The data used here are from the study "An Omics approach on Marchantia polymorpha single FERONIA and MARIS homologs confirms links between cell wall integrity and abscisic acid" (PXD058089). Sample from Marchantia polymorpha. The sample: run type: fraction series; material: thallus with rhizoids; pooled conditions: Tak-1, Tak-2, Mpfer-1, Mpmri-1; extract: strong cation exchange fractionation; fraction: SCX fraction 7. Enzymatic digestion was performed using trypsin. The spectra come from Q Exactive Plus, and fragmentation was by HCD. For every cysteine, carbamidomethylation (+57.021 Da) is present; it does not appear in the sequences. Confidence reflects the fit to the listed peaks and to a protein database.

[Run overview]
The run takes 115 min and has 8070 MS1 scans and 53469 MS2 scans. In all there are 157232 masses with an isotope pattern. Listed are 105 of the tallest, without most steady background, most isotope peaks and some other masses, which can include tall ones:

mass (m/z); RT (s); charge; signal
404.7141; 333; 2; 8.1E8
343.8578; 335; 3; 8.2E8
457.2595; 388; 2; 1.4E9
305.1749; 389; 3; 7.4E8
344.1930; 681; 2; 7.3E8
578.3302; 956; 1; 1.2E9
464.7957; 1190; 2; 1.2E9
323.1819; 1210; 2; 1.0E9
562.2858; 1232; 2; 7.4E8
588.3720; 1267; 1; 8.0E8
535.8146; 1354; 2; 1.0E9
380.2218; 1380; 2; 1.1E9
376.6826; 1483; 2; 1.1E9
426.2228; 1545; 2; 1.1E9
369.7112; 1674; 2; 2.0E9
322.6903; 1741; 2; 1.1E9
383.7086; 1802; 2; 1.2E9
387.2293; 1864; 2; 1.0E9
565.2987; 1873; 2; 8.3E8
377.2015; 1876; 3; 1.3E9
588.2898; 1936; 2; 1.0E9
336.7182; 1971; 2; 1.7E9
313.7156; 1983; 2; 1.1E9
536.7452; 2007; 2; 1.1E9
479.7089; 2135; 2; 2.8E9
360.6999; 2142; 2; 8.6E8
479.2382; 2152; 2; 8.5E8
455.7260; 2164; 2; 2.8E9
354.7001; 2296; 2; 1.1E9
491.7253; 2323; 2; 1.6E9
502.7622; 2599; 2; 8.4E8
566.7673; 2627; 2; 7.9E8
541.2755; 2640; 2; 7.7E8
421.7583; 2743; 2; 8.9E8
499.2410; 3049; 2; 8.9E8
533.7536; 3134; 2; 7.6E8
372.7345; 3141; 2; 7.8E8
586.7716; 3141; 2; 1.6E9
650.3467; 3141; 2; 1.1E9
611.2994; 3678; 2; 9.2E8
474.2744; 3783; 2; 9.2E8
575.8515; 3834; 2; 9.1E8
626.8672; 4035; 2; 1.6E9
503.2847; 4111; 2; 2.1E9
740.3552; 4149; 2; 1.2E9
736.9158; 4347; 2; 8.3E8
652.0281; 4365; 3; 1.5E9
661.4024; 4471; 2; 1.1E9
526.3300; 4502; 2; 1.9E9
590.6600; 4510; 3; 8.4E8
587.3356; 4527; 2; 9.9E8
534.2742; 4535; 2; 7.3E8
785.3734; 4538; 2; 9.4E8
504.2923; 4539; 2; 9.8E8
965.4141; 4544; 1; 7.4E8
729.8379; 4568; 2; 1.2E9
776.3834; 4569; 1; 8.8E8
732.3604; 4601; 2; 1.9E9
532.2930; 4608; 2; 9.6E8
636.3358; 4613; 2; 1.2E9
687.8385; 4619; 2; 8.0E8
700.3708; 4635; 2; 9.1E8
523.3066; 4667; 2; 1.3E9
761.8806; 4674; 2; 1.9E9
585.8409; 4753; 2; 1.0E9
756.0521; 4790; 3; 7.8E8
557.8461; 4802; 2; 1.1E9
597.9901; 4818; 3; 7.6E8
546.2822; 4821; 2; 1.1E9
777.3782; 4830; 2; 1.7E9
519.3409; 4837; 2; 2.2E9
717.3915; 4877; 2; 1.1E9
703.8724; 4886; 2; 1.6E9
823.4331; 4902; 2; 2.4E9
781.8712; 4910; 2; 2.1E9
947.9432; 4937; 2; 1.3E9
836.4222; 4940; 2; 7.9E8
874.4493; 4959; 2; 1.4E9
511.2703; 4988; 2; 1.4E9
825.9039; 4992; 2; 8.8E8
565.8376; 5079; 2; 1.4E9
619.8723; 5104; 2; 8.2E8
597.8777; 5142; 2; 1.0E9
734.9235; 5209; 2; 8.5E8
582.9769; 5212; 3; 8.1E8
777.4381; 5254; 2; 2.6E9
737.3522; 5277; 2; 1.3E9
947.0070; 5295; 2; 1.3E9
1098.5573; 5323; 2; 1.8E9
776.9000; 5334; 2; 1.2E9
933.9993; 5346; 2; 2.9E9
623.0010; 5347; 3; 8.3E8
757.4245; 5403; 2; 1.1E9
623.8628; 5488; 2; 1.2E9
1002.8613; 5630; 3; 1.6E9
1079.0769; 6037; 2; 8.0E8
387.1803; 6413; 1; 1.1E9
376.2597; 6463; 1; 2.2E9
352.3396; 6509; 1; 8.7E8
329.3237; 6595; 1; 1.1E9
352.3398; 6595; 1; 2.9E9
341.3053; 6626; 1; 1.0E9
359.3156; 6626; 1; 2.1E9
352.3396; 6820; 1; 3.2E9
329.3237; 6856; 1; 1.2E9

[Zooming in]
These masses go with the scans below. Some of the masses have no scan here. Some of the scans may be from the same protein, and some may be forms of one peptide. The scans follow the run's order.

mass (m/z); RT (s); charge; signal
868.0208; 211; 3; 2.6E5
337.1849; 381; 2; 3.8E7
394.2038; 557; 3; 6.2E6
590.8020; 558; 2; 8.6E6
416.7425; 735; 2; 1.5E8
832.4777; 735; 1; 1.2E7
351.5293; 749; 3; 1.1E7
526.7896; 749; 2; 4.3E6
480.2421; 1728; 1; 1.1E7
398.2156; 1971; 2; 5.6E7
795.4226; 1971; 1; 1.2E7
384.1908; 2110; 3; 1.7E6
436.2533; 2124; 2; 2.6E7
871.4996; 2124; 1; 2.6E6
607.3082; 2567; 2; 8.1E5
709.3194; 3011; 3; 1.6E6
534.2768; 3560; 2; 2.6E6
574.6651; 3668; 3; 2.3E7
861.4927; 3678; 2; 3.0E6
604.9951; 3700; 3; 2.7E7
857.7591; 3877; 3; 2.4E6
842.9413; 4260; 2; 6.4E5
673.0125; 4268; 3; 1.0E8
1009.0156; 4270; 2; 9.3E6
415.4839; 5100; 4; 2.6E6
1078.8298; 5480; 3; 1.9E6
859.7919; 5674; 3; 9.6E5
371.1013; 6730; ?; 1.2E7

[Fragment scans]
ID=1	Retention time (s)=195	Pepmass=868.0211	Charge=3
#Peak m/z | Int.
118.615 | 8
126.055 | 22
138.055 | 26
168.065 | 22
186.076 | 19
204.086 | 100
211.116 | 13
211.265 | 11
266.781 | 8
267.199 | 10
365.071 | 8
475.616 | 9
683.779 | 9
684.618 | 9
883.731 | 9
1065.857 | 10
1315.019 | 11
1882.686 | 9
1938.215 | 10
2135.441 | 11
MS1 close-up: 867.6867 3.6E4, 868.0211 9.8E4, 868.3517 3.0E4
Identified fragments: none made
Ranked matches: not identified

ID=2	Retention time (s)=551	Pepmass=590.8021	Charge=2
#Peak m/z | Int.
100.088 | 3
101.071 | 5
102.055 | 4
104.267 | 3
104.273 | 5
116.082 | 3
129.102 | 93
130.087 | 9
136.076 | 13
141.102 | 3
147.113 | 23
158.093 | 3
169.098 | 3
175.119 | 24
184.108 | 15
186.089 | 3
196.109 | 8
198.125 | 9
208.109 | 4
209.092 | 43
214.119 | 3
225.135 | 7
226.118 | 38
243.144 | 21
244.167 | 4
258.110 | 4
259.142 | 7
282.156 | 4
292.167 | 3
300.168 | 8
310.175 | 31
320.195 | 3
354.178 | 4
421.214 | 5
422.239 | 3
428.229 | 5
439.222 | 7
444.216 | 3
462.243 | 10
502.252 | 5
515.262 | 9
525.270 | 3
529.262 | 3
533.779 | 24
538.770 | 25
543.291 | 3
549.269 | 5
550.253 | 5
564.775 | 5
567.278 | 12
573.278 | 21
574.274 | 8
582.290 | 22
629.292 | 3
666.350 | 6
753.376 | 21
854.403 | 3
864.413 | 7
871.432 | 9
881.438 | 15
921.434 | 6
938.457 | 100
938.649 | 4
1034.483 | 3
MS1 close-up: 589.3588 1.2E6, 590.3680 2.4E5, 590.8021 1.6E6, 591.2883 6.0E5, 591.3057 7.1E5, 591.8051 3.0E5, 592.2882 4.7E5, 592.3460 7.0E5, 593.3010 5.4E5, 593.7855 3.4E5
Identified fragments: y_1 = 147.113, y_2 = 310.175, y_3 = 439.222, y_4 = 567.278, y_5 = 666.350, y_6 = 753.376, y_7 = 881.438, y_8 = 938.457, y_9^2+ = 533.779, b_2 = 243.144, b_3 = 300.168, b_4 = 428.229, b_5 = 515.262, b_8 = 871.432, b_9 = 1034.483, y_1-H2O = 129.102, y_1-NH3 = 130.087, y_2-H2O = 292.167, y_3-H2O = 421.214, y_4-H2O = 549.269, y_4-NH3 = 550.253, y_7-NH3 = 864.413, y_8-NH3 = 921.434, y_9-NH3^2+ = 525.270, b_2-H2O = 225.135, b_2-NH3 = 226.118, b_3-H2O = 282.156, b_8-NH3 = 854.403, precursor-NH3^2+ = 582.290, internal GQ-CO = 158.093, internal GQ = 186.089, internal QE = 258.110, immonium Q = 101.071, immonium E = 102.055, immonium Y = 136.076
Ranked matches:
1. NKGQSVQEYK: 99%
Protein: Protein disulfide-isomerase (Mp_3g15650, A0AAF6B162)

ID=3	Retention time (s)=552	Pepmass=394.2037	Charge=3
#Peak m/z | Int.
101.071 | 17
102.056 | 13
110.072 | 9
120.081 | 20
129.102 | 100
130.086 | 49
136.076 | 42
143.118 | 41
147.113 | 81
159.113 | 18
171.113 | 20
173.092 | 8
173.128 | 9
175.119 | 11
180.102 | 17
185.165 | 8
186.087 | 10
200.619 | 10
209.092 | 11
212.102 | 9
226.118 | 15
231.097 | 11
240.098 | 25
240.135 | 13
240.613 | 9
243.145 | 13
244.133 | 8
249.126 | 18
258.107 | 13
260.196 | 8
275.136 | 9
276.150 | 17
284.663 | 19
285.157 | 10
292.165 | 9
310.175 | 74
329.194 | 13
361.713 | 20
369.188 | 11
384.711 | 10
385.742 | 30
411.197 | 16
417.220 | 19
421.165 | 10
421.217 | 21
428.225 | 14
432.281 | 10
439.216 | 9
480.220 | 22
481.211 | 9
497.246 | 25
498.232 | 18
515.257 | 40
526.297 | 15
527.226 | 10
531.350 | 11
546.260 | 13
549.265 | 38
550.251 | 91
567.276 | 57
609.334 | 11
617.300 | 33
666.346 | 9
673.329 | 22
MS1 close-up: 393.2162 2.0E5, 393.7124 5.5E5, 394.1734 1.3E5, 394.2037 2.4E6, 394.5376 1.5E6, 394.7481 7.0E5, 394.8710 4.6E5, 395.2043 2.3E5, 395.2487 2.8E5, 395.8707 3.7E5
The same neutral mass as scan 2, at another charge and at about the same time. Shared peaks include scan 2's b_2, b_4, b_5, y_1, y_2, y_3, y_4 and y_5.
Identified fragments: y_1 = 147.113, y_2 = 310.175, y_3 = 439.216, y_4 = 567.276, y_5 = 666.346, b_2 = 243.145, b_4 = 428.225, b_5 = 515.257, y_1-H2O = 129.102, y_1-NH3 = 130.086, y_2-H2O = 292.165, y_4-H2O = 549.265, y_4-NH3 = 550.251, y_4-H2O^2+ = 275.136, b_2-NH3 = 226.118, b_4-NH3 = 411.197, b_5-H2O = 497.246, b_5-NH3 = 498.232, b_5-H2O^2+ = 249.126, internal GQ = 186.087, internal QE-H2O = 240.098, internal QE = 258.107, immonium Q = 101.071, immonium E = 102.056, immonium Y = 136.076
Ranked matches:
1. NKGQSVQEYK: 99%
Protein: Protein disulfide-isomerase (Mp_3g15650, A0AAF6B162)

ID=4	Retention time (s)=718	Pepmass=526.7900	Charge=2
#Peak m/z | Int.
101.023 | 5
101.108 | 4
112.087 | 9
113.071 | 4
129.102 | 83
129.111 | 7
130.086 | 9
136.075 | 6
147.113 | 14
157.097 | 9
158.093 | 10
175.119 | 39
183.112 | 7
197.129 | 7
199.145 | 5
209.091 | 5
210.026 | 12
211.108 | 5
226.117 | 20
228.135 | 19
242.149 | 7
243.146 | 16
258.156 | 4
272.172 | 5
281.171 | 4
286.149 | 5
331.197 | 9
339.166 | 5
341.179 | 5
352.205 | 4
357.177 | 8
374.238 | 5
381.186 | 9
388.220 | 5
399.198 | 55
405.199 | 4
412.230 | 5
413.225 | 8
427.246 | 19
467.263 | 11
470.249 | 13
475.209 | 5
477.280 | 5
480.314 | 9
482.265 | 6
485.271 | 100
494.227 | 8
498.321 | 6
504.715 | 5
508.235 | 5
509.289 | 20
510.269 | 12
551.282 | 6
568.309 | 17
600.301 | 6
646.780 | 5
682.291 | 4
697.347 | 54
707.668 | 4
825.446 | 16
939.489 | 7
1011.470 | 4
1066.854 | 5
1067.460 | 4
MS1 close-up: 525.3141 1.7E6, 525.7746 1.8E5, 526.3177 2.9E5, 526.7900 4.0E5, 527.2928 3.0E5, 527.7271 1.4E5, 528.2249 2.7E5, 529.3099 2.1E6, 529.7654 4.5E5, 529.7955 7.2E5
Identified fragments: y_1 = 147.113, y_3 = 331.197, y_4 = 388.220, y_5 = 485.271, y_6 = 600.301, y_7 = 697.347, y_8 = 825.446, y_8^2+ = 413.225, y_9 = 939.489, y_9^2+ = 470.249, b_2 = 228.135, b_5 = 568.309, y_1-H2O = 129.102, y_1-NH3 = 130.086, y_5-H2O = 467.263, b_2-NH3 = 211.108, b_5-NH3 = 551.282, internal PGPS = 339.166, internal KPD = 341.179, immonium K = 101.108
Ranked matches:
1. INKPDPGPSK: 99%
Protein: Uncharacterized protein (AXG93_2997s1090, A0A176VSB4)

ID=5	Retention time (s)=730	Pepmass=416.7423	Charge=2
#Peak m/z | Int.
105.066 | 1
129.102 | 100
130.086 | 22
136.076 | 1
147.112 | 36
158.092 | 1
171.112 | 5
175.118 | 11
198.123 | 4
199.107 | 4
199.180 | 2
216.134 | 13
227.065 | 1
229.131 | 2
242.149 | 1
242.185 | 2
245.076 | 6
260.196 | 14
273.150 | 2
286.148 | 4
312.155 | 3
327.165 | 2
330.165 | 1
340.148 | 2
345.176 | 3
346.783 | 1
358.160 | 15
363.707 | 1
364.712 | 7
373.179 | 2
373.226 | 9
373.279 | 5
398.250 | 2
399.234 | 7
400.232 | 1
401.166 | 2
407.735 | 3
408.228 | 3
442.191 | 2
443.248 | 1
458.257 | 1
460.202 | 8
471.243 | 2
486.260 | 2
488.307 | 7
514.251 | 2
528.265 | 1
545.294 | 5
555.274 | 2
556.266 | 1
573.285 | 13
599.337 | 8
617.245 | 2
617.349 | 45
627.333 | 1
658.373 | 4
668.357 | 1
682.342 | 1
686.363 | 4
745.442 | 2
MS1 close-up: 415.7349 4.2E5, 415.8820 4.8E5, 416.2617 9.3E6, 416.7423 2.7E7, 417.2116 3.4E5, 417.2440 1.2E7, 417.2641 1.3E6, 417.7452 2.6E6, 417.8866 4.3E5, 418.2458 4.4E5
Identified fragments: y_1 = 147.112, y_2 = 260.196, y_3 = 373.279, y_4 = 488.307, y_5 = 617.349, y_6 = 745.442, y_6^2+ = 373.226, b_2 = 216.134, b_3 = 345.176, b_4 = 460.202, b_5 = 573.285, b_6 = 686.363, y_1-H2O = 129.102, y_1-NH3 = 130.086, y_2-H2O = 242.185, y_5-H2O = 599.337, y_6-NH3^2+ = 364.712, b_2-H2O = 198.123, b_2-NH3 = 199.107, b_3-H2O = 327.165, b_4-H2O = 442.191, b_5-H2O = 555.274, b_6-H2O = 668.357, a_5 = 545.294, a_6 = 658.373, precursor-H2O^2+ = 407.735, precursor-NH3^2+ = 408.228, internal ED-H2O = 227.065, internal ED = 245.076, internal EDI-H2O = 340.148, internal EDI = 358.160, internal EDII = 471.243
Ranked matches:
1. SKEDIIK: 99%
Protein: Protein disulfide-isomerase (Mp_3g15650, A0AAF6B162)

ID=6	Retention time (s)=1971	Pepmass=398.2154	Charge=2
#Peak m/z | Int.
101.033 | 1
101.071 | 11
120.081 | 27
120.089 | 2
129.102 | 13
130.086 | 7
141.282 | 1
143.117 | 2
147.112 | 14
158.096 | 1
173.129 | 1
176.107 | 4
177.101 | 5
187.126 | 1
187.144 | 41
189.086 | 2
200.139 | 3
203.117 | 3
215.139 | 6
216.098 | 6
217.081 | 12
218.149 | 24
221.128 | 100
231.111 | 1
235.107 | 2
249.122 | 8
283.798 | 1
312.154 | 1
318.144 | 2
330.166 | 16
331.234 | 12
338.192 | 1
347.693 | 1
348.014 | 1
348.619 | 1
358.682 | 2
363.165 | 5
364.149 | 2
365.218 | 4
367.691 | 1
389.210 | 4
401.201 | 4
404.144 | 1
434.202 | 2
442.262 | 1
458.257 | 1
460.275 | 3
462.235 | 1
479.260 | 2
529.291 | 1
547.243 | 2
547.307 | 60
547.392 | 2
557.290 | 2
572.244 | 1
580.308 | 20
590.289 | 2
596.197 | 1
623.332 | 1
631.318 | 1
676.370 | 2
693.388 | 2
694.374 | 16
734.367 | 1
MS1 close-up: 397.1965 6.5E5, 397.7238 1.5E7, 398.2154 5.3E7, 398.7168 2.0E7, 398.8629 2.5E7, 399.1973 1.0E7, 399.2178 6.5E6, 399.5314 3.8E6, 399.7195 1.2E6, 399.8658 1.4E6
Identified fragments: y_1 = 147.112, y_2 = 218.149, y_3 = 331.234, y_4 = 460.275, y_5 = 547.307, y_6 = 694.374, y_6^2+ = 347.693, b_2 = 249.122, y_1-H2O = 129.102, y_1-NH3 = 130.086, y_2-H2O = 200.139, y_4-H2O = 442.262, y_5-H2O = 529.291, y_6-H2O = 676.370, b_2-H2O = 231.111, b_3-H2O = 318.144, a_2 = 221.128, precursor-H2O^2+ = 389.210, internal SE-CO = 189.086, internal SE = 217.081, internal FS = 235.107, internal SEL-H2O = 312.154, internal SEL = 330.166, internal FSE = 364.149, internal SELA = 401.201, immonium F = 120.081
Ranked matches:
1. TFSELAK: 99%
Protein: Protein disulfide-isomerase (Mp_3g15650, A0AAF6B162)

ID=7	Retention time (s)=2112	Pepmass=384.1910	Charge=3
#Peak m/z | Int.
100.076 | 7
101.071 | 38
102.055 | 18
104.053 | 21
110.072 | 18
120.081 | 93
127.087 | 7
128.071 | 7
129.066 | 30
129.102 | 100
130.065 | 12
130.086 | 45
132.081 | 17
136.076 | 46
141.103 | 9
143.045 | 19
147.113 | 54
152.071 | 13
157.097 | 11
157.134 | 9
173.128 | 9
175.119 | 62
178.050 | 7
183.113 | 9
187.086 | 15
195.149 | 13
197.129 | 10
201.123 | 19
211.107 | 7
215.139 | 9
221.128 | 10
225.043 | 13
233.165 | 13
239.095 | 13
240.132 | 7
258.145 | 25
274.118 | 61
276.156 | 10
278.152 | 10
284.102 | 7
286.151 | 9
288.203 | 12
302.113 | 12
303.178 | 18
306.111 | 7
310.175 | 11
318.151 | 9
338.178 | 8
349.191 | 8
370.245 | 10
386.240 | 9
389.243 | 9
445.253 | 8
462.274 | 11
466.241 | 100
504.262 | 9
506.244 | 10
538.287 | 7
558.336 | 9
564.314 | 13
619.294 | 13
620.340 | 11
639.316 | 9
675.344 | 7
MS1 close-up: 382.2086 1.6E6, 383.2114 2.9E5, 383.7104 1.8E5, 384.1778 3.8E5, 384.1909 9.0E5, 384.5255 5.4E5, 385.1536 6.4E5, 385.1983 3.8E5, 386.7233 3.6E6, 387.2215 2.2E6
Identified fragments: none made
Ranked matches: unassigned

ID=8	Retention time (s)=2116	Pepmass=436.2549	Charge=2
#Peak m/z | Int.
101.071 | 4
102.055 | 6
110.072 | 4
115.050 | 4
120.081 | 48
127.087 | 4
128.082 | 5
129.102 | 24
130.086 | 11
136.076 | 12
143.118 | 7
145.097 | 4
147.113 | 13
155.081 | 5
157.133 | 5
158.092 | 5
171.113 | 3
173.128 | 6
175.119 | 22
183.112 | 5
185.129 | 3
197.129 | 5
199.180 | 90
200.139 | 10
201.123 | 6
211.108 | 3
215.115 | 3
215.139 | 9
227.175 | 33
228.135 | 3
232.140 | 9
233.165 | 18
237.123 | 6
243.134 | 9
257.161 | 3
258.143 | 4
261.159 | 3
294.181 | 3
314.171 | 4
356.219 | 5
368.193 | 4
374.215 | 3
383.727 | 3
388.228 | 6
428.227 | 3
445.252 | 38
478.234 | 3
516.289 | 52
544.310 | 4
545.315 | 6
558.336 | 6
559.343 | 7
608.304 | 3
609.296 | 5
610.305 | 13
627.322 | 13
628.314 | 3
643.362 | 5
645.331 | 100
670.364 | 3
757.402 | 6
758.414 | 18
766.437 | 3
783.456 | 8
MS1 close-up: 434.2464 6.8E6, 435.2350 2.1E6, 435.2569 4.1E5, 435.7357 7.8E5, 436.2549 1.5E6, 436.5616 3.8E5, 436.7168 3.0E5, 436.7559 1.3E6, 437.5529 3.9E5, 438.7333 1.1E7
Identified fragments: y_1 = 175.119, y_2 = 232.140, y_4 = 388.228, y_5 = 445.252, y_6 = 516.289, y_7 = 645.331, y_8 = 758.414, b_2 = 227.175, b_3 = 356.219, y_1-NH3 = 158.092, y_2-NH3 = 215.115, y_5-NH3 = 428.227, y_7-H2O = 627.322, a_2 = 199.180, internal GG = 115.050, internal LE-CO = 215.139, internal LE = 243.134, internal LEA = 314.171, immonium E = 102.055
Ranked matches:
1. LLEAGGVGR: 99%
Protein: Uncharacterized protein (AXG93_531s1040, A0A176VQQ1)

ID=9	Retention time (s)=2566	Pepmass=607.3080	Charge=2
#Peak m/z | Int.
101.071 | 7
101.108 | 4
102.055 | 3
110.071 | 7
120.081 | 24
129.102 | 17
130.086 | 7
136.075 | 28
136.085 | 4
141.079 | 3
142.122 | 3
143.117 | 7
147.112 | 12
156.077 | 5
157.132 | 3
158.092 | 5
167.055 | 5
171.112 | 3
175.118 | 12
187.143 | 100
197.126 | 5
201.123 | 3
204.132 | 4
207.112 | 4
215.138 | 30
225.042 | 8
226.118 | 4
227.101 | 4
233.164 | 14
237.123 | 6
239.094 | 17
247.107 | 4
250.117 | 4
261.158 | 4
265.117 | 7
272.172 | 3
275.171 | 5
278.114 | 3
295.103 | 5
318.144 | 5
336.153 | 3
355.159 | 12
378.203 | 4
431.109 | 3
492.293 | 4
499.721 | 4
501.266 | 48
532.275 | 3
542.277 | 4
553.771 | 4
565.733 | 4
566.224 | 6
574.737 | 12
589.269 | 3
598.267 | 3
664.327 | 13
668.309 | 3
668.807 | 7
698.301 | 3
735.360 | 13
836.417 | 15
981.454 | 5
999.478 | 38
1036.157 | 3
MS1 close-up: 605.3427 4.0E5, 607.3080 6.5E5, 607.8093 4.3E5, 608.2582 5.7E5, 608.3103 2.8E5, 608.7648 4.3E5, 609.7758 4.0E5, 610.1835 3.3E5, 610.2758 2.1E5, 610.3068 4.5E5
Identified fragments: y_1 = 147.112, y_2 = 275.171, y_4 = 501.266, y_5 = 664.327, y_6 = 735.360, y_7 = 836.417, y_8 = 999.478, b_2 = 215.138, b_3 = 378.203, y_1-H2O = 129.102, y_1-NH3 = 130.086, y_8-H2O = 981.454, b_2-H2O = 197.126, b_5-H2O = 532.275, a_2 = 187.143, internal PE = 227.101, internal YT-CO = 237.123, internal YT-H2O = 247.107, internal YT = 265.117, internal YTA-H2O = 318.144, internal YTA = 336.153, internal PEQ = 355.159, immonium Q = 101.071, immonium K = 101.108, immonium E = 102.055, immonium Y = 136.075
Ranked matches:
1. TIYTAYPEQK: 99%
Protein: CBS domain-containing protein (MARPO_0036s0073, A0A2R6X4Q1)

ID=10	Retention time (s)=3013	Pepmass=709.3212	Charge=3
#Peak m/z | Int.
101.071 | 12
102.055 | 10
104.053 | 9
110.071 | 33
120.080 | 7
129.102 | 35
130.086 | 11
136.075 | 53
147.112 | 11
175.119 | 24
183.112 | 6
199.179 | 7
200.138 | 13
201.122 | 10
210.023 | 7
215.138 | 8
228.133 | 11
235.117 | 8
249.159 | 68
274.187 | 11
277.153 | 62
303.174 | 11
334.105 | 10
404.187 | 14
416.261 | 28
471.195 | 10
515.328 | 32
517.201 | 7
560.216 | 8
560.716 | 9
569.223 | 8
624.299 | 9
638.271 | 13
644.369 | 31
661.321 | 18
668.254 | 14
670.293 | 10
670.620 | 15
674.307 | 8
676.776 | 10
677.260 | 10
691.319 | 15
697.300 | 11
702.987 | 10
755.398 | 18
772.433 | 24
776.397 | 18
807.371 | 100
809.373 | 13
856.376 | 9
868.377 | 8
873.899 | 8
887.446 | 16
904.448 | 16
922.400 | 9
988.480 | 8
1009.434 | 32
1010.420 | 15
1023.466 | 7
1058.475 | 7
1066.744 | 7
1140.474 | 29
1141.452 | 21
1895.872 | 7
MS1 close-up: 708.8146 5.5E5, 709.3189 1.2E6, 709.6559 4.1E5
Identified fragments: y_1 = 175.119, y_2 = 303.174, y_3 = 416.261, y_4 = 515.328, y_5 = 644.369, y_6 = 772.433, y_7 = 887.446, y_8 = 988.480, b_4 = 517.201, b_9^2+ = 569.223, b_11^2+ = 677.260, y_6-NH3 = 755.398, b_9-H2O^2+ = 560.216, b_9-NH3^2+ = 560.716, b_11-H2O^2+ = 668.254, a_1 = 102.055, precursor-H2O^3+ = 702.987, immonium Q = 101.071, immonium H = 110.071, immonium F = 120.080, immonium Y = 136.075
Ranked matches:
1. ESYHFKDDDTDQEVLQR picked at isotope +1: 99%
Protein: Uncharacterized protein (AXG93_531s1040, A0A176VQQ1)

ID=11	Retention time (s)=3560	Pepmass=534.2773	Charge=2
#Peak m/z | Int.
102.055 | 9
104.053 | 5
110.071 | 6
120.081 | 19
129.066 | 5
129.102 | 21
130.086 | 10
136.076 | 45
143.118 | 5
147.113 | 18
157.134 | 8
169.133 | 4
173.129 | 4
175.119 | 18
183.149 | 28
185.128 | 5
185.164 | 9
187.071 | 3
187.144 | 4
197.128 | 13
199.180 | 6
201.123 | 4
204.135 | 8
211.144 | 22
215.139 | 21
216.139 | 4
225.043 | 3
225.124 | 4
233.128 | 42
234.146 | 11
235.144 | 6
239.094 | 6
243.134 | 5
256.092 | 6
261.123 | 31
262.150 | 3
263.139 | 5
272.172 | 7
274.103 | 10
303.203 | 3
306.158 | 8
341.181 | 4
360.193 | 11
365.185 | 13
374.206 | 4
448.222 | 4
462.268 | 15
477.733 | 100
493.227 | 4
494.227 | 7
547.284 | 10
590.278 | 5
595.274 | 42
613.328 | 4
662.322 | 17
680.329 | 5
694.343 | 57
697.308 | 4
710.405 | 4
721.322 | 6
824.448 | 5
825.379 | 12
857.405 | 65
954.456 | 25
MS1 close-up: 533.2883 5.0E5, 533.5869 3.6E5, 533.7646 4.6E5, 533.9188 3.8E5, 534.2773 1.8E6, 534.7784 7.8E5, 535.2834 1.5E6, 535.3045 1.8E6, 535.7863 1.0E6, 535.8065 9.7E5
Identified fragments: y_1 = 147.113, y_2 = 234.146, y_3 = 365.185, y_4 = 494.227, y_5 = 595.274, y_6 = 694.343, y_7 = 857.405, y_8 = 954.456, y_8^2+ = 477.733, b_2 = 211.144, b_3 = 374.206, y_1-H2O = 129.102, y_1-NH3 = 130.086, a_2 = 183.149, internal VT-CO = 173.129, internal VT = 201.123, internal PY-CO = 233.128, internal YV-CO = 235.144, internal PY = 261.123, internal YV = 263.139, internal PYV = 360.193, internal YVTE = 493.227, internal PYVTE = 590.278, internal PYVTEM = 721.322, immonium E = 102.055, immonium M = 104.053, immonium Y = 136.076
Ranked matches:
1. LPYVTEMSK: 99%
Protein: Protein disulfide-isomerase (Mp_3g15650, A0AAF6B162)

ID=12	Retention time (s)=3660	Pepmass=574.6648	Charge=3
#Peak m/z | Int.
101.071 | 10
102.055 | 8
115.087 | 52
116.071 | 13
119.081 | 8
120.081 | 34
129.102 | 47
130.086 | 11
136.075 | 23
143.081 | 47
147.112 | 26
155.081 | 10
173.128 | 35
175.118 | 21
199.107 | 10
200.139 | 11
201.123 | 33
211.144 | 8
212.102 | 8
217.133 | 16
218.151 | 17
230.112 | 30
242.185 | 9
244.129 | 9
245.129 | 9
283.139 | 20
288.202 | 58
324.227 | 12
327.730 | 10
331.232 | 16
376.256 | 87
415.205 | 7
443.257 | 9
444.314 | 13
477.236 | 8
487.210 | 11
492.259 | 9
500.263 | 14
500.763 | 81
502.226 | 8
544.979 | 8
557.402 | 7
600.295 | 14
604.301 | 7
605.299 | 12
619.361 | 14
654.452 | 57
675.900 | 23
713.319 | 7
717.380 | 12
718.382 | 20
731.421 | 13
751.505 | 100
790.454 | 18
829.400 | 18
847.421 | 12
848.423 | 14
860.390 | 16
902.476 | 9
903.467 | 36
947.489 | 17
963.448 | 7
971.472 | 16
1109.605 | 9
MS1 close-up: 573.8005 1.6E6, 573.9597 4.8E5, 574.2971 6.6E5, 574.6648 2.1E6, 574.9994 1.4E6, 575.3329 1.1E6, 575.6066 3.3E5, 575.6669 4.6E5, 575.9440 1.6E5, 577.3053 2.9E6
Identified fragments: y_1 = 147.112, y_2 = 218.151, y_3 = 331.232, y_4 = 444.314, y_5 = 557.402, y_6 = 654.452, y_6^2+ = 327.730, y_7 = 751.505, y_7^2+ = 376.256, y_10 = 1109.605, y_11^2+ = 619.361, y_12^2+ = 675.900, y_14^2+ = 790.454, b_2 = 143.081, b_3 = 244.129, b_9 = 971.472, y_1-H2O = 129.102, y_1-NH3 = 130.086, y_2-H2O = 200.139, y_2-NH3 = 201.123, y_13-NH3^2+ = 731.421, b_9-H2O^2+ = 477.236, a_2 = 115.087, internal PI = 211.144, internal TQ-H2O = 212.102, internal TQ = 230.112, internal LK = 242.185, internal PII = 324.227, internal KEND = 487.210, immonium Q = 101.071, immonium E = 102.055
Ranked matches:
1. AATQLKENDPPIILAK: 99%
Protein: Protein disulfide-isomerase (Mp_3g15650, A0AAF6B162)

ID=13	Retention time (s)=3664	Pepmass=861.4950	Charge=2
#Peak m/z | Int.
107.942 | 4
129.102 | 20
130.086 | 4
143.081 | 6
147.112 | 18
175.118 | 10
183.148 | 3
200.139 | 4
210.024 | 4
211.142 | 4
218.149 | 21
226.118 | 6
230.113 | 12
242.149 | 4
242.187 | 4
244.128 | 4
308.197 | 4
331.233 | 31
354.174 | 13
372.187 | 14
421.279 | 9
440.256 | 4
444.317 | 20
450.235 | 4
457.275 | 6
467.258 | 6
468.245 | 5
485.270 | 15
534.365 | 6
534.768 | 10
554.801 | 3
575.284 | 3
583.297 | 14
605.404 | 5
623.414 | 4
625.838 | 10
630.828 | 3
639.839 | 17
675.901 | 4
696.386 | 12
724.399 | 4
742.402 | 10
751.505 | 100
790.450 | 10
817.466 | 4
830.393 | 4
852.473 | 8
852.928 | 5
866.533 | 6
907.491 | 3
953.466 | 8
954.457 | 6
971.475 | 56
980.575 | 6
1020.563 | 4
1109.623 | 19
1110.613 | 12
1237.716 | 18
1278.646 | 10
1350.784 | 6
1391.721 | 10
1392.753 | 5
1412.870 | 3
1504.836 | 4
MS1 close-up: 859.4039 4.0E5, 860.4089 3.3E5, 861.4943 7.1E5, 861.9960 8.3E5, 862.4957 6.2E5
The same neutral mass as scan 12, at another charge and at about the same time. Recurring here: scan 12's y_1, y_2, y_3, y_4, y_7, y_10, y_12^2+ and y_14^2+.
Identified fragments: y_1 = 147.112, y_2 = 218.149, y_3 = 331.233, y_4 = 444.317, y_7 = 751.505, y_8 = 866.533, y_9 = 980.575, y_10 = 1109.623, y_11 = 1237.716, y_12 = 1350.784, y_12^2+ = 675.901, y_14^2+ = 790.450, b_2 = 143.081, b_3 = 244.128, b_4 = 372.187, b_5 = 485.270, b_7 = 742.402, b_9 = 971.475, b_10^2+ = 534.768, b_11^2+ = 583.297, b_12^2+ = 639.839, b_13^2+ = 696.386, b_14 = 1504.836, y_1-H2O = 129.102, y_1-NH3 = 130.086, y_2-H2O = 200.139, y_15-NH3^2+ = 817.466, b_3-H2O = 226.118, b_4-H2O = 354.174, b_5-H2O = 467.258, b_5-NH3 = 468.245, b_7-H2O = 724.399, b_9-H2O = 953.466, b_9-NH3 = 954.457, b_12-H2O^2+ = 630.828, a_5 = 457.275, internal PI-CO = 183.148, internal PI = 211.142, internal TQ = 230.113, internal QL = 242.149, internal LK = 242.187, internal PPI = 308.197, internal PPII = 421.279, internal PPIIL = 534.365, internal PPIILA = 605.404
Ranked matches:
1. AATQLKENDPPIILAK: 99%
Protein: Protein disulfide-isomerase (Mp_3g15650, A0AAF6B162)

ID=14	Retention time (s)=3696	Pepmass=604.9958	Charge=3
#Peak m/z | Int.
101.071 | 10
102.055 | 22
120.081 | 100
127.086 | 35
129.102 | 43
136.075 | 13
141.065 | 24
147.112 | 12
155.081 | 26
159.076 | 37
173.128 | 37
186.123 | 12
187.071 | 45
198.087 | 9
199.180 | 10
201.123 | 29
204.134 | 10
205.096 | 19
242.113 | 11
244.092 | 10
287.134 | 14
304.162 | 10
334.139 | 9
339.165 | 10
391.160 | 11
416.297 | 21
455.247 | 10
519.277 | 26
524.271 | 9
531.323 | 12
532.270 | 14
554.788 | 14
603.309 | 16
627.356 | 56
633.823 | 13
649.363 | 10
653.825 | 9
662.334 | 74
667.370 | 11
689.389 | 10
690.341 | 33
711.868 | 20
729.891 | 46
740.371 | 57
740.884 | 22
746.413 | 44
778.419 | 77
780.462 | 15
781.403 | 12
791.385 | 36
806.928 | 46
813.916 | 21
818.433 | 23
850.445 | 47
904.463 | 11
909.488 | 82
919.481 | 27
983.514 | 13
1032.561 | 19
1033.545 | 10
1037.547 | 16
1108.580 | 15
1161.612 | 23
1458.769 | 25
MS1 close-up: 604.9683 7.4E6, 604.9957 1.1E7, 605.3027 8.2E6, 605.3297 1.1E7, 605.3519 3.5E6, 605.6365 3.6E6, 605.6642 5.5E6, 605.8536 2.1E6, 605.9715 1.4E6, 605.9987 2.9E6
Identified fragments: none made
Ranked matches: no confident match
A peptide near this m/z would explain some peaks: GEFGVGSAAQYGSADLRK (3+), giving y_1 = 147.112, b_2 = 187.071, b_3 = 334.139, b_4 = 391.160, y_3 = 416.297, y_4 = 531.323, y_6 = 689.389, y_7 = 746.413, y_10 = 1108.580

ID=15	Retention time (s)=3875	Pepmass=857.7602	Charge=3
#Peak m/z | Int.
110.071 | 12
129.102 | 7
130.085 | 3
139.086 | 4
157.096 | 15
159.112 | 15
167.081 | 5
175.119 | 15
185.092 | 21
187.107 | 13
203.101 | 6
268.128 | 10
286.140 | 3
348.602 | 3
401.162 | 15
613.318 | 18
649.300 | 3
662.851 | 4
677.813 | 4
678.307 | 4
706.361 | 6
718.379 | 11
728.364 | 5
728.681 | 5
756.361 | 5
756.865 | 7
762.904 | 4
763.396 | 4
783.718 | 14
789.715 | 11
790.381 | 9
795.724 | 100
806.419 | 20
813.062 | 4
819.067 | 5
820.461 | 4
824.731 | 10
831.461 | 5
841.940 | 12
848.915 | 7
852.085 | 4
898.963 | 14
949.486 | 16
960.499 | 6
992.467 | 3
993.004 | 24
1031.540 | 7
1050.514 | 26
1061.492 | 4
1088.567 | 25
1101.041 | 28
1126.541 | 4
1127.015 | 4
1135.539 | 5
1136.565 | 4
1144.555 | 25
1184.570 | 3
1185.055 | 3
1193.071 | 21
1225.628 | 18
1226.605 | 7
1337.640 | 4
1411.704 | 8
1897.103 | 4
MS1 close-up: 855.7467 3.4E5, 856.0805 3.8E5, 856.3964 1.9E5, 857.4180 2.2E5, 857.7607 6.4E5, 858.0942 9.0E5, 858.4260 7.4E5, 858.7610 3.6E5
Identified fragments: y_1 = 175.119, y_6 = 718.379, y_7 = 831.461, y_8 = 960.499, y_9 = 1031.540, y_10 = 1088.567, y_11 = 1225.628, y_11^2+ = 613.318, y_12^2+ = 662.851, y_13 = 1411.704, y_13^2+ = 706.361, y_14^2+ = 762.904, y_15^2+ = 806.419, y_16^2+ = 841.940, y_17^2+ = 898.963, y_18^2+ = 949.486, y_19^2+ = 993.004, y_20^2+ = 1050.514, y_21^2+ = 1101.041, y_22^2+ = 1144.555, y_23^2+ = 1193.071, y_23^3+ = 795.724, y_24^3+ = 824.731, b_2 = 187.107, y_22-H2O^2+ = 1135.539, y_23-NH3^2+ = 1184.570, a_2 = 159.112, precursor-NH3^3+ = 852.085, internal SP-CO = 157.096, internal SP-H2O = 167.081, internal SP = 185.092, internal PST-H2O = 268.128, internal PST = 286.140, internal PSTD = 401.162, immonium H = 110.071
Ranked matches:
1. VSPSTDSTNASLSVHGAELSSQQLR: 99%
Protein: Uncharacterized protein (AXG93_531s1040, A0A176VQQ1)

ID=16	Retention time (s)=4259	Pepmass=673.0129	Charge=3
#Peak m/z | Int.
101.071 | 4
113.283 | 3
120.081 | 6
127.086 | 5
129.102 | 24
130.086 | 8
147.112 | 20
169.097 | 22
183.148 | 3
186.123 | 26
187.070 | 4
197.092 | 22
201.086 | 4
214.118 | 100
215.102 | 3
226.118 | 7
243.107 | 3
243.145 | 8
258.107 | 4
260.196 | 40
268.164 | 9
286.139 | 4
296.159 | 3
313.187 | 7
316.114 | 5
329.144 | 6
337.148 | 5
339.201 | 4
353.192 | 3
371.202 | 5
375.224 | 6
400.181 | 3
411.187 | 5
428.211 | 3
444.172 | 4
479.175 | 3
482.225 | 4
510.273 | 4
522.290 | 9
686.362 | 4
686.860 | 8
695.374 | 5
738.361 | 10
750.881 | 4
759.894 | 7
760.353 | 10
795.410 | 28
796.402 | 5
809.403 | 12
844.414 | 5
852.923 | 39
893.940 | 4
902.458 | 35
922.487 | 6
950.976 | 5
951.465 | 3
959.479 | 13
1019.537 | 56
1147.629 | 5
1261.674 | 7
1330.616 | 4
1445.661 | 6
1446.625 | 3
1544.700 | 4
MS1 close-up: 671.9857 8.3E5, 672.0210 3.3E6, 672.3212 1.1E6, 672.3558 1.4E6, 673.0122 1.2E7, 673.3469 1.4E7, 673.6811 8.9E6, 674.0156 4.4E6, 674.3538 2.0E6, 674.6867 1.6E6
Identified fragments: y_1 = 147.112, y_2 = 260.196, y_3 = 375.224, y_4 = 522.290, y_6 = 738.361, y_7 = 809.403, y_8 = 922.487, y_9 = 1019.537, y_9^2+ = 510.273, y_10 = 1147.629, y_11 = 1261.674, y_12^2+ = 695.374, y_13^2+ = 759.894, y_14^2+ = 795.410, y_15^2+ = 852.923, y_16^2+ = 902.458, y_17^2+ = 959.479, b_2 = 214.118, b_3 = 313.187, b_4 = 428.211, y_1-H2O = 129.102, y_1-NH3 = 130.086, y_12-H2O^2+ = 686.362, y_12-NH3^2+ = 686.860, y_13-H2O^2+ = 750.881, y_15-NH3^2+ = 844.414, y_16-NH3^2+ = 893.940, b_2-NH3 = 197.092, b_3-NH3 = 296.159, b_4-NH3 = 411.187, b_5-NH3 = 482.225, a_2 = 186.123, internal DA = 187.070, internal AE = 201.086, internal VD = 215.102, internal QN = 243.107, internal NK = 243.145, internal EQ = 258.107, internal VDA = 286.139, internal DAE = 316.114, internal NVD = 329.144, internal QNK = 371.202, internal NVDA = 400.181, internal DAEQ = 444.172, internal SEFD = 479.175, immonium Q = 101.071, immonium F = 120.081
Ranked matches:
1. VNVDAEQNKPLASEFDIK: 99%
Protein: Protein disulfide-isomerase (Mp_3g15650, A0AAF6B162)

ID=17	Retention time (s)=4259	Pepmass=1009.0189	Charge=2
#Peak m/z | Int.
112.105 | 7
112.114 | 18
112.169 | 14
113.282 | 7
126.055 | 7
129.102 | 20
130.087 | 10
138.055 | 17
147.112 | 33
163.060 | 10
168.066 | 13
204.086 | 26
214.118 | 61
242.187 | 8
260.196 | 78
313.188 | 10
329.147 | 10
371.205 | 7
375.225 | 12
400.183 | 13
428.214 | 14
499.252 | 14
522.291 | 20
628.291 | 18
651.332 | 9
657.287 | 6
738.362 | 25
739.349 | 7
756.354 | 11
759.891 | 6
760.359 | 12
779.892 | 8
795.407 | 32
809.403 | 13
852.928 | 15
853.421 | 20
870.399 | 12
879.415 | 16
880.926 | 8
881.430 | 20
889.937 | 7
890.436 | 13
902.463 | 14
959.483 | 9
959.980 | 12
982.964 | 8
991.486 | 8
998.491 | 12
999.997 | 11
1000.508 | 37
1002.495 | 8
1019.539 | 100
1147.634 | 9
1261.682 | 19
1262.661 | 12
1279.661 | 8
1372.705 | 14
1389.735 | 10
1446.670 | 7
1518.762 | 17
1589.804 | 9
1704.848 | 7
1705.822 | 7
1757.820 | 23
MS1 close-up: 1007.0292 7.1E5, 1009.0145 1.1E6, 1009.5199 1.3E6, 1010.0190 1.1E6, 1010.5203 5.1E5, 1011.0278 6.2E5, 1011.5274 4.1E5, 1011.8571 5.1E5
The same neutral mass as scan 16, in a different charge state and at about the same time. Shared peaks include scan 16's y_9, y_10, y_11, y_13^2+, y_14^2+, y_15^2+, y_16^2+ and y_17^2+.
Identified fragments: y_1 = 147.112, y_2 = 260.196, y_3 = 375.225, y_4 = 522.291, y_5 = 651.332, y_6 = 738.362, y_7 = 809.403, y_9 = 1019.539, y_10 = 1147.634, y_11 = 1261.682, y_12 = 1389.735, y_13 = 1518.762, y_13^2+ = 759.891, y_14 = 1589.804, y_14^2+ = 795.407, y_15 = 1704.848, y_15^2+ = 852.928, y_16^2+ = 902.463, y_17^2+ = 959.483, b_2 = 214.118, b_3 = 313.188, b_4 = 428.214, b_5 = 499.252, b_6 = 628.291, b_7 = 756.354, b_8 = 870.399, b_9 = 998.491, b_12 = 1279.661, b_16 = 1757.820, b_16^2+ = 879.415, y_1-H2O = 129.102, y_1-NH3 = 130.087, y_2-H2O = 242.187, y_9-NH3 = 1002.495, y_12-NH3 = 1372.705, b_12-NH3 = 1262.661, precursor-H2O^2+ = 999.997, precursor-NH3^2+ = 1000.508, internal NVD = 329.147, internal QNK = 371.205, internal NVDA = 400.183, y_17^2+ M+1 = 959.980
Ranked matches:
1. VNVDAEQNKPLASEFDIK: 99%
Protein: Protein disulfide-isomerase (Mp_3g15650, A0AAF6B162)

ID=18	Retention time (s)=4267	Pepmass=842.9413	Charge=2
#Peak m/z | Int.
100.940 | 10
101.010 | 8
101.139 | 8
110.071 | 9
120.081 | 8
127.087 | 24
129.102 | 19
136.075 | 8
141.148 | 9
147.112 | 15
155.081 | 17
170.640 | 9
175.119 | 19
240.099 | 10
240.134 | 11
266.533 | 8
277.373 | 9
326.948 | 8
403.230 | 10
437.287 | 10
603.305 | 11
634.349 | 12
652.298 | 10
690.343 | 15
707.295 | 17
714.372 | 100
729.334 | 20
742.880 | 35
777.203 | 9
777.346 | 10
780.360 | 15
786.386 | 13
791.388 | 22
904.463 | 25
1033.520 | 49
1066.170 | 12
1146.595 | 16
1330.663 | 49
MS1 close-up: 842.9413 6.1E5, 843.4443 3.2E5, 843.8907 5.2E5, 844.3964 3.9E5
Identified fragments: y_1 = 147.112, y_4 = 403.230, y_6 = 603.305, y_7 = 690.343, y_8 = 791.388, y_9 = 904.463, y_10 = 1033.520, y_11 = 1146.595, y_13 = 1330.663, y_14^2+ = 714.372, y_15^2+ = 742.880, y_16^2+ = 786.386, y_1-H2O = 129.102, b_3-H2O = 240.134, b_7-H2O = 634.349, internal GP-CO = 127.087, internal GP = 155.081
Ranked matches:
1. ISGPPSLELTSAEQAGK: 99%
Protein: Protein disulfide-isomerase (Mp_3g15650, A0AAF6B162)

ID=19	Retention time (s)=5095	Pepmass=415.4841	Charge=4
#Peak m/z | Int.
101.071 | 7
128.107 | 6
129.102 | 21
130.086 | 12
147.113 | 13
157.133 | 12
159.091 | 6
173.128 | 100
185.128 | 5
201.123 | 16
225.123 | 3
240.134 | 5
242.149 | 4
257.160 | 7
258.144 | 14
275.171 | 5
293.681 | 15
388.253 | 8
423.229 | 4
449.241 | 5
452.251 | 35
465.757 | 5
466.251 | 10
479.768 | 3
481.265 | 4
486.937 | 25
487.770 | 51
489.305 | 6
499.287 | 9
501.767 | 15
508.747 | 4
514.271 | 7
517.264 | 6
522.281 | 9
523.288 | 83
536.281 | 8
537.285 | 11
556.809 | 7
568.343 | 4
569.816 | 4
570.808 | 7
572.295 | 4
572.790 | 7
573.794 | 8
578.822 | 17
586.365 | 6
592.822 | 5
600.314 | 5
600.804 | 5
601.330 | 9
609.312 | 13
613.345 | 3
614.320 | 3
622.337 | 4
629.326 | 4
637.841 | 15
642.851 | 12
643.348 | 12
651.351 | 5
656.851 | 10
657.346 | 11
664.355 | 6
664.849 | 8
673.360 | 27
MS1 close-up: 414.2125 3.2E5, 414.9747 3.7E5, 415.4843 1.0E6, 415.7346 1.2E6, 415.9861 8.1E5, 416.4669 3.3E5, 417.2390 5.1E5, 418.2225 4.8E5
Identified fragments: y_1 = 147.113, y_11^2+ = 609.312, y_12^2+ = 673.360, y_12^3+ = 449.241, b_8^2+ = 452.251, b_9^2+ = 487.770, y_1-H2O = 129.102, y_1-NH3 = 130.086, y_11-NH3^2+ = 600.804, y_12-H2O^2+ = 664.355, y_12-NH3^2+ = 664.849, b_12-NH3^2+ = 642.851, b_12-NH3^2+ M+1 = 643.348
Ranked matches:
1. ILSKSDMKAVDLNPK: 55%
2. something unlisted: 45%
Protein: RING-type domain-containing protein (Mp_1g19120, A0AAF6ARS4), if the peptide is right

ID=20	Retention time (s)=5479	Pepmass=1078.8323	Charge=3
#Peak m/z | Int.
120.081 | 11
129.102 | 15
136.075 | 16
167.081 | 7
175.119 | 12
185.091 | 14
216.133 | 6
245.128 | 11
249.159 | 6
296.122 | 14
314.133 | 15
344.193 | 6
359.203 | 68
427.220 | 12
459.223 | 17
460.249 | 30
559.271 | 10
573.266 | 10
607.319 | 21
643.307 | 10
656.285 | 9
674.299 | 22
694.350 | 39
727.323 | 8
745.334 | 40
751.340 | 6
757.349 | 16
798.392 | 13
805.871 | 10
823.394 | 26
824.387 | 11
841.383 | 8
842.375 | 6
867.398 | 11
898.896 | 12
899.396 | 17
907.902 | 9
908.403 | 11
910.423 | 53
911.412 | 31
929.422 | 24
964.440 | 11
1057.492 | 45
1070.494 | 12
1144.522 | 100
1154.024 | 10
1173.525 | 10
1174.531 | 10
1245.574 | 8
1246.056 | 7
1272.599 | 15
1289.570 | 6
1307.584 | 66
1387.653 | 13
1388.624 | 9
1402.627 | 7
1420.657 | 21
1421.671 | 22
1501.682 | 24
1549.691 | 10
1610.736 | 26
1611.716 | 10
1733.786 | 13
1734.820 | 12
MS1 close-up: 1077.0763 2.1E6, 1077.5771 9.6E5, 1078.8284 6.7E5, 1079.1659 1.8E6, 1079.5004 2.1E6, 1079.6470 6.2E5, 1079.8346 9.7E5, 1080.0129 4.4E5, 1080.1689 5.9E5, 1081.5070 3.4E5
Identified fragments: y_1 = 175.119, y_3 = 359.203, y_4 = 460.249, y_5 = 607.319, y_6 = 694.350, y_7 = 823.394, y_8 = 910.423, y_9 = 1057.492, y_10 = 1144.522, y_11 = 1307.584, y_12 = 1420.657, y_13 = 1549.691, y_15 = 1733.786, y_15^2+ = 867.398, y_22^2+ = 1245.574, b_2 = 216.133, b_5 = 559.271, b_6 = 674.299, b_7 = 745.334, b_8 = 842.375, b_9 = 929.422, b_11 = 1173.525, b_12 = 1272.599, b_13 = 1387.653, b_14 = 1501.682, b_14^2+ = 751.340, b_17^2+ = 907.902, b_18^2+ = 964.440, y_2-NH3 = 245.128, y_11-H2O = 1289.570, b_3-NH3 = 314.133, b_6-H2O = 656.285, b_7-H2O = 727.323, b_8-H2O = 824.387, b_9-H2O = 911.412, b_17-H2O^2+ = 898.896, b_17-NH3^2+ = 899.396, b_21-H2O^2+ = 1154.024, internal PS-H2O = 167.081, internal PS = 185.091, internal PFV = 344.193, internal PSEL = 427.220, internal PFVD = 459.223, internal PFVDN = 573.266, internal PSPFVD = 643.307, immonium F = 120.081, immonium Y = 136.075, b_17^2+ M+1 = 908.403, b_11 M+1 = 1174.531, y_12 M+1 = 1421.671
Ranked matches:
1. SKDDLDAPSPFVDNPSELYSFSESFTPSR: 99%
Protein: non-specific serine/threonine protein kinase (Mp_1g21280, A0AAF6ASL2)

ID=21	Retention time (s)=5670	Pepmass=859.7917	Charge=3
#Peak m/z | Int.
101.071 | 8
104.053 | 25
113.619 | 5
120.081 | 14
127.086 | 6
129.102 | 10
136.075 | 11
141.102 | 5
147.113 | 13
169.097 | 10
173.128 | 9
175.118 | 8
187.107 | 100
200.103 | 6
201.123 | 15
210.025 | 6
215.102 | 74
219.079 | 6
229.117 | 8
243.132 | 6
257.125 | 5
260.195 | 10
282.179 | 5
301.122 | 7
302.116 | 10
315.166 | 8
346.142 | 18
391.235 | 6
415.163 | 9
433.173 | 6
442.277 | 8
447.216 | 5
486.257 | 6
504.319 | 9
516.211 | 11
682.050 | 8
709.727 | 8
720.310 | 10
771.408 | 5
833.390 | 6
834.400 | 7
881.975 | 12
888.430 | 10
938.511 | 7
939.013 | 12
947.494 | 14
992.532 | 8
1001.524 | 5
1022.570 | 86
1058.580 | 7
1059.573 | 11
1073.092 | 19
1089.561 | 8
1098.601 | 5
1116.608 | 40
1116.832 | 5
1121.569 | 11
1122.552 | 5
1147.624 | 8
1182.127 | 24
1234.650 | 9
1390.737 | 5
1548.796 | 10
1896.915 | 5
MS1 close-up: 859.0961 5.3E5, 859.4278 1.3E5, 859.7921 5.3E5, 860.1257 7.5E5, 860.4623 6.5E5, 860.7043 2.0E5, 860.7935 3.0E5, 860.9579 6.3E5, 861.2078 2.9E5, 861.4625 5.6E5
Identified fragments: y_1 = 147.113, y_2 = 260.195, y_3 = 391.235, y_4 = 504.319, y_11 = 1147.624, y_17^2+ = 881.975, y_20^2+ = 1022.570, y_21^2+ = 1073.092, y_22^2+ = 1116.608, y_23^2+ = 1182.127, b_2 = 215.102, b_3 = 346.142, b_4 = 433.173, y_1-H2O = 129.102, b_4-H2O = 415.163, b_5-H2O = 516.211, a_2 = 187.107, internal PA-CO = 141.102, internal PA = 169.097, internal LS-CO = 173.128, internal LS = 201.123, internal MS = 219.079, internal PAI = 282.179, internal ADK = 315.166, immonium M = 104.053
Ranked matches:
1. DVMSTPAITLSADKTVSDAAVLMLK: 99%
Protein: CBS domain-containing protein (MARPO_0036s0073, A0A2R6X4Q1)

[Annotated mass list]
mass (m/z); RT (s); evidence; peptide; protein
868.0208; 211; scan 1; unknown; -
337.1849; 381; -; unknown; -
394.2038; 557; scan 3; NKGQSVQEYK; Protein disulfide-isomerase (A0AAF6B162)
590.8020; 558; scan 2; NKGQSVQEYK; Protein disulfide-isomerase (A0AAF6B162)
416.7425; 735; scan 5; SKEDIIK; Protein disulfide-isomerase (A0AAF6B162)
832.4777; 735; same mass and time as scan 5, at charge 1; SKEDIIK; Protein disulfide-isomerase (A0AAF6B162)
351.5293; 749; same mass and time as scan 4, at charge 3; INKPDPGPSK; Uncharacterized protein (A0A176VSB4)
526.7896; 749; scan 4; INKPDPGPSK; Uncharacterized protein (A0A176VSB4)
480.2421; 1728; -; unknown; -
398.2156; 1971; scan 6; TFSELAK; Protein disulfide-isomerase (A0AAF6B162)
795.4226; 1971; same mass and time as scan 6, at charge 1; TFSELAK; Protein disulfide-isomerase (A0AAF6B162)
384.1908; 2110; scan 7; unknown; -
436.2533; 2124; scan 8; LLEAGGVGR; Uncharacterized protein (A0A176VQQ1)
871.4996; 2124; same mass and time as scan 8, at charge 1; LLEAGGVGR; Uncharacterized protein (A0A176VQQ1)
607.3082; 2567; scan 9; TIYTAYPEQK; CBS domain-containing protein (A0A2R6X4Q1)
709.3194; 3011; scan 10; ESYHFKDDDTDQEVLQR picked at isotope +1; Uncharacterized protein (A0A176VQQ1)
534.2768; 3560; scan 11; LPYVTEMSK; Protein disulfide-isomerase (A0AAF6B162)
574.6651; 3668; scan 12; AATQLKENDPPIILAK; Protein disulfide-isomerase (A0AAF6B162)
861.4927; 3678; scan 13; AATQLKENDPPIILAK; Protein disulfide-isomerase (A0AAF6B162)
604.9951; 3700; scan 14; unknown; -
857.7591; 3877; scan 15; VSPSTDSTNASLSVHGAELSSQQLR; Uncharacterized protein (A0A176VQQ1)
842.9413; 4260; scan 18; ISGPPSLELTSAEQAGK; Protein disulfide-isomerase (A0AAF6B162)
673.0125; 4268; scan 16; VNVDAEQNKPLASEFDIK; Protein disulfide-isomerase (A0AAF6B162)
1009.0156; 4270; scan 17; VNVDAEQNKPLASEFDIK; Protein disulfide-isomerase (A0AAF6B162)
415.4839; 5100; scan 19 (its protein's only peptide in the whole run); ILSKSDMKAVDLNPK (uncertain); RING-type domain-containing protein (A0AAF6ARS4), if the peptide is right (rests on one peptide)
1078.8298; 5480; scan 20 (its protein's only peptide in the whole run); SKDDLDAPSPFVDNPSELYSFSESFTPSR; non-specific serine/threonine protein kinase (A0AAF6ASL2) (rests on one peptide)
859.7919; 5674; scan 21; DVMSTPAITLSADKTVSDAAVLMLK; CBS domain-containing protein (A0A2R6X4Q1)
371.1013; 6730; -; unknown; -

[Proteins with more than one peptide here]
- Scans 2, 3, 5, 6, 11, 12, 13, 16, 17 and 18: 7 peptides of Protein disulfide-isomerase (Mp_3g15650, A0AAF6B162). These scans cover residues 79-112, 122-131, 146-162, 252-260, 299-305 and 481-487 of its 528 residues.
- Scans 8, 10 and 15: 3 peptides of Uncharacterized protein (AXG93_531s1040, A0A176VQQ1). These scans cover residues 599-623, 711-727 and 755-763 of its 1457 residues.
- Scans 9 and 21: 2 peptides of CBS domain-containing protein (MARPO_0036s0073, A0A2R6X4Q1). These scans cover residues 128-137 and 182-206 of its 242 residues.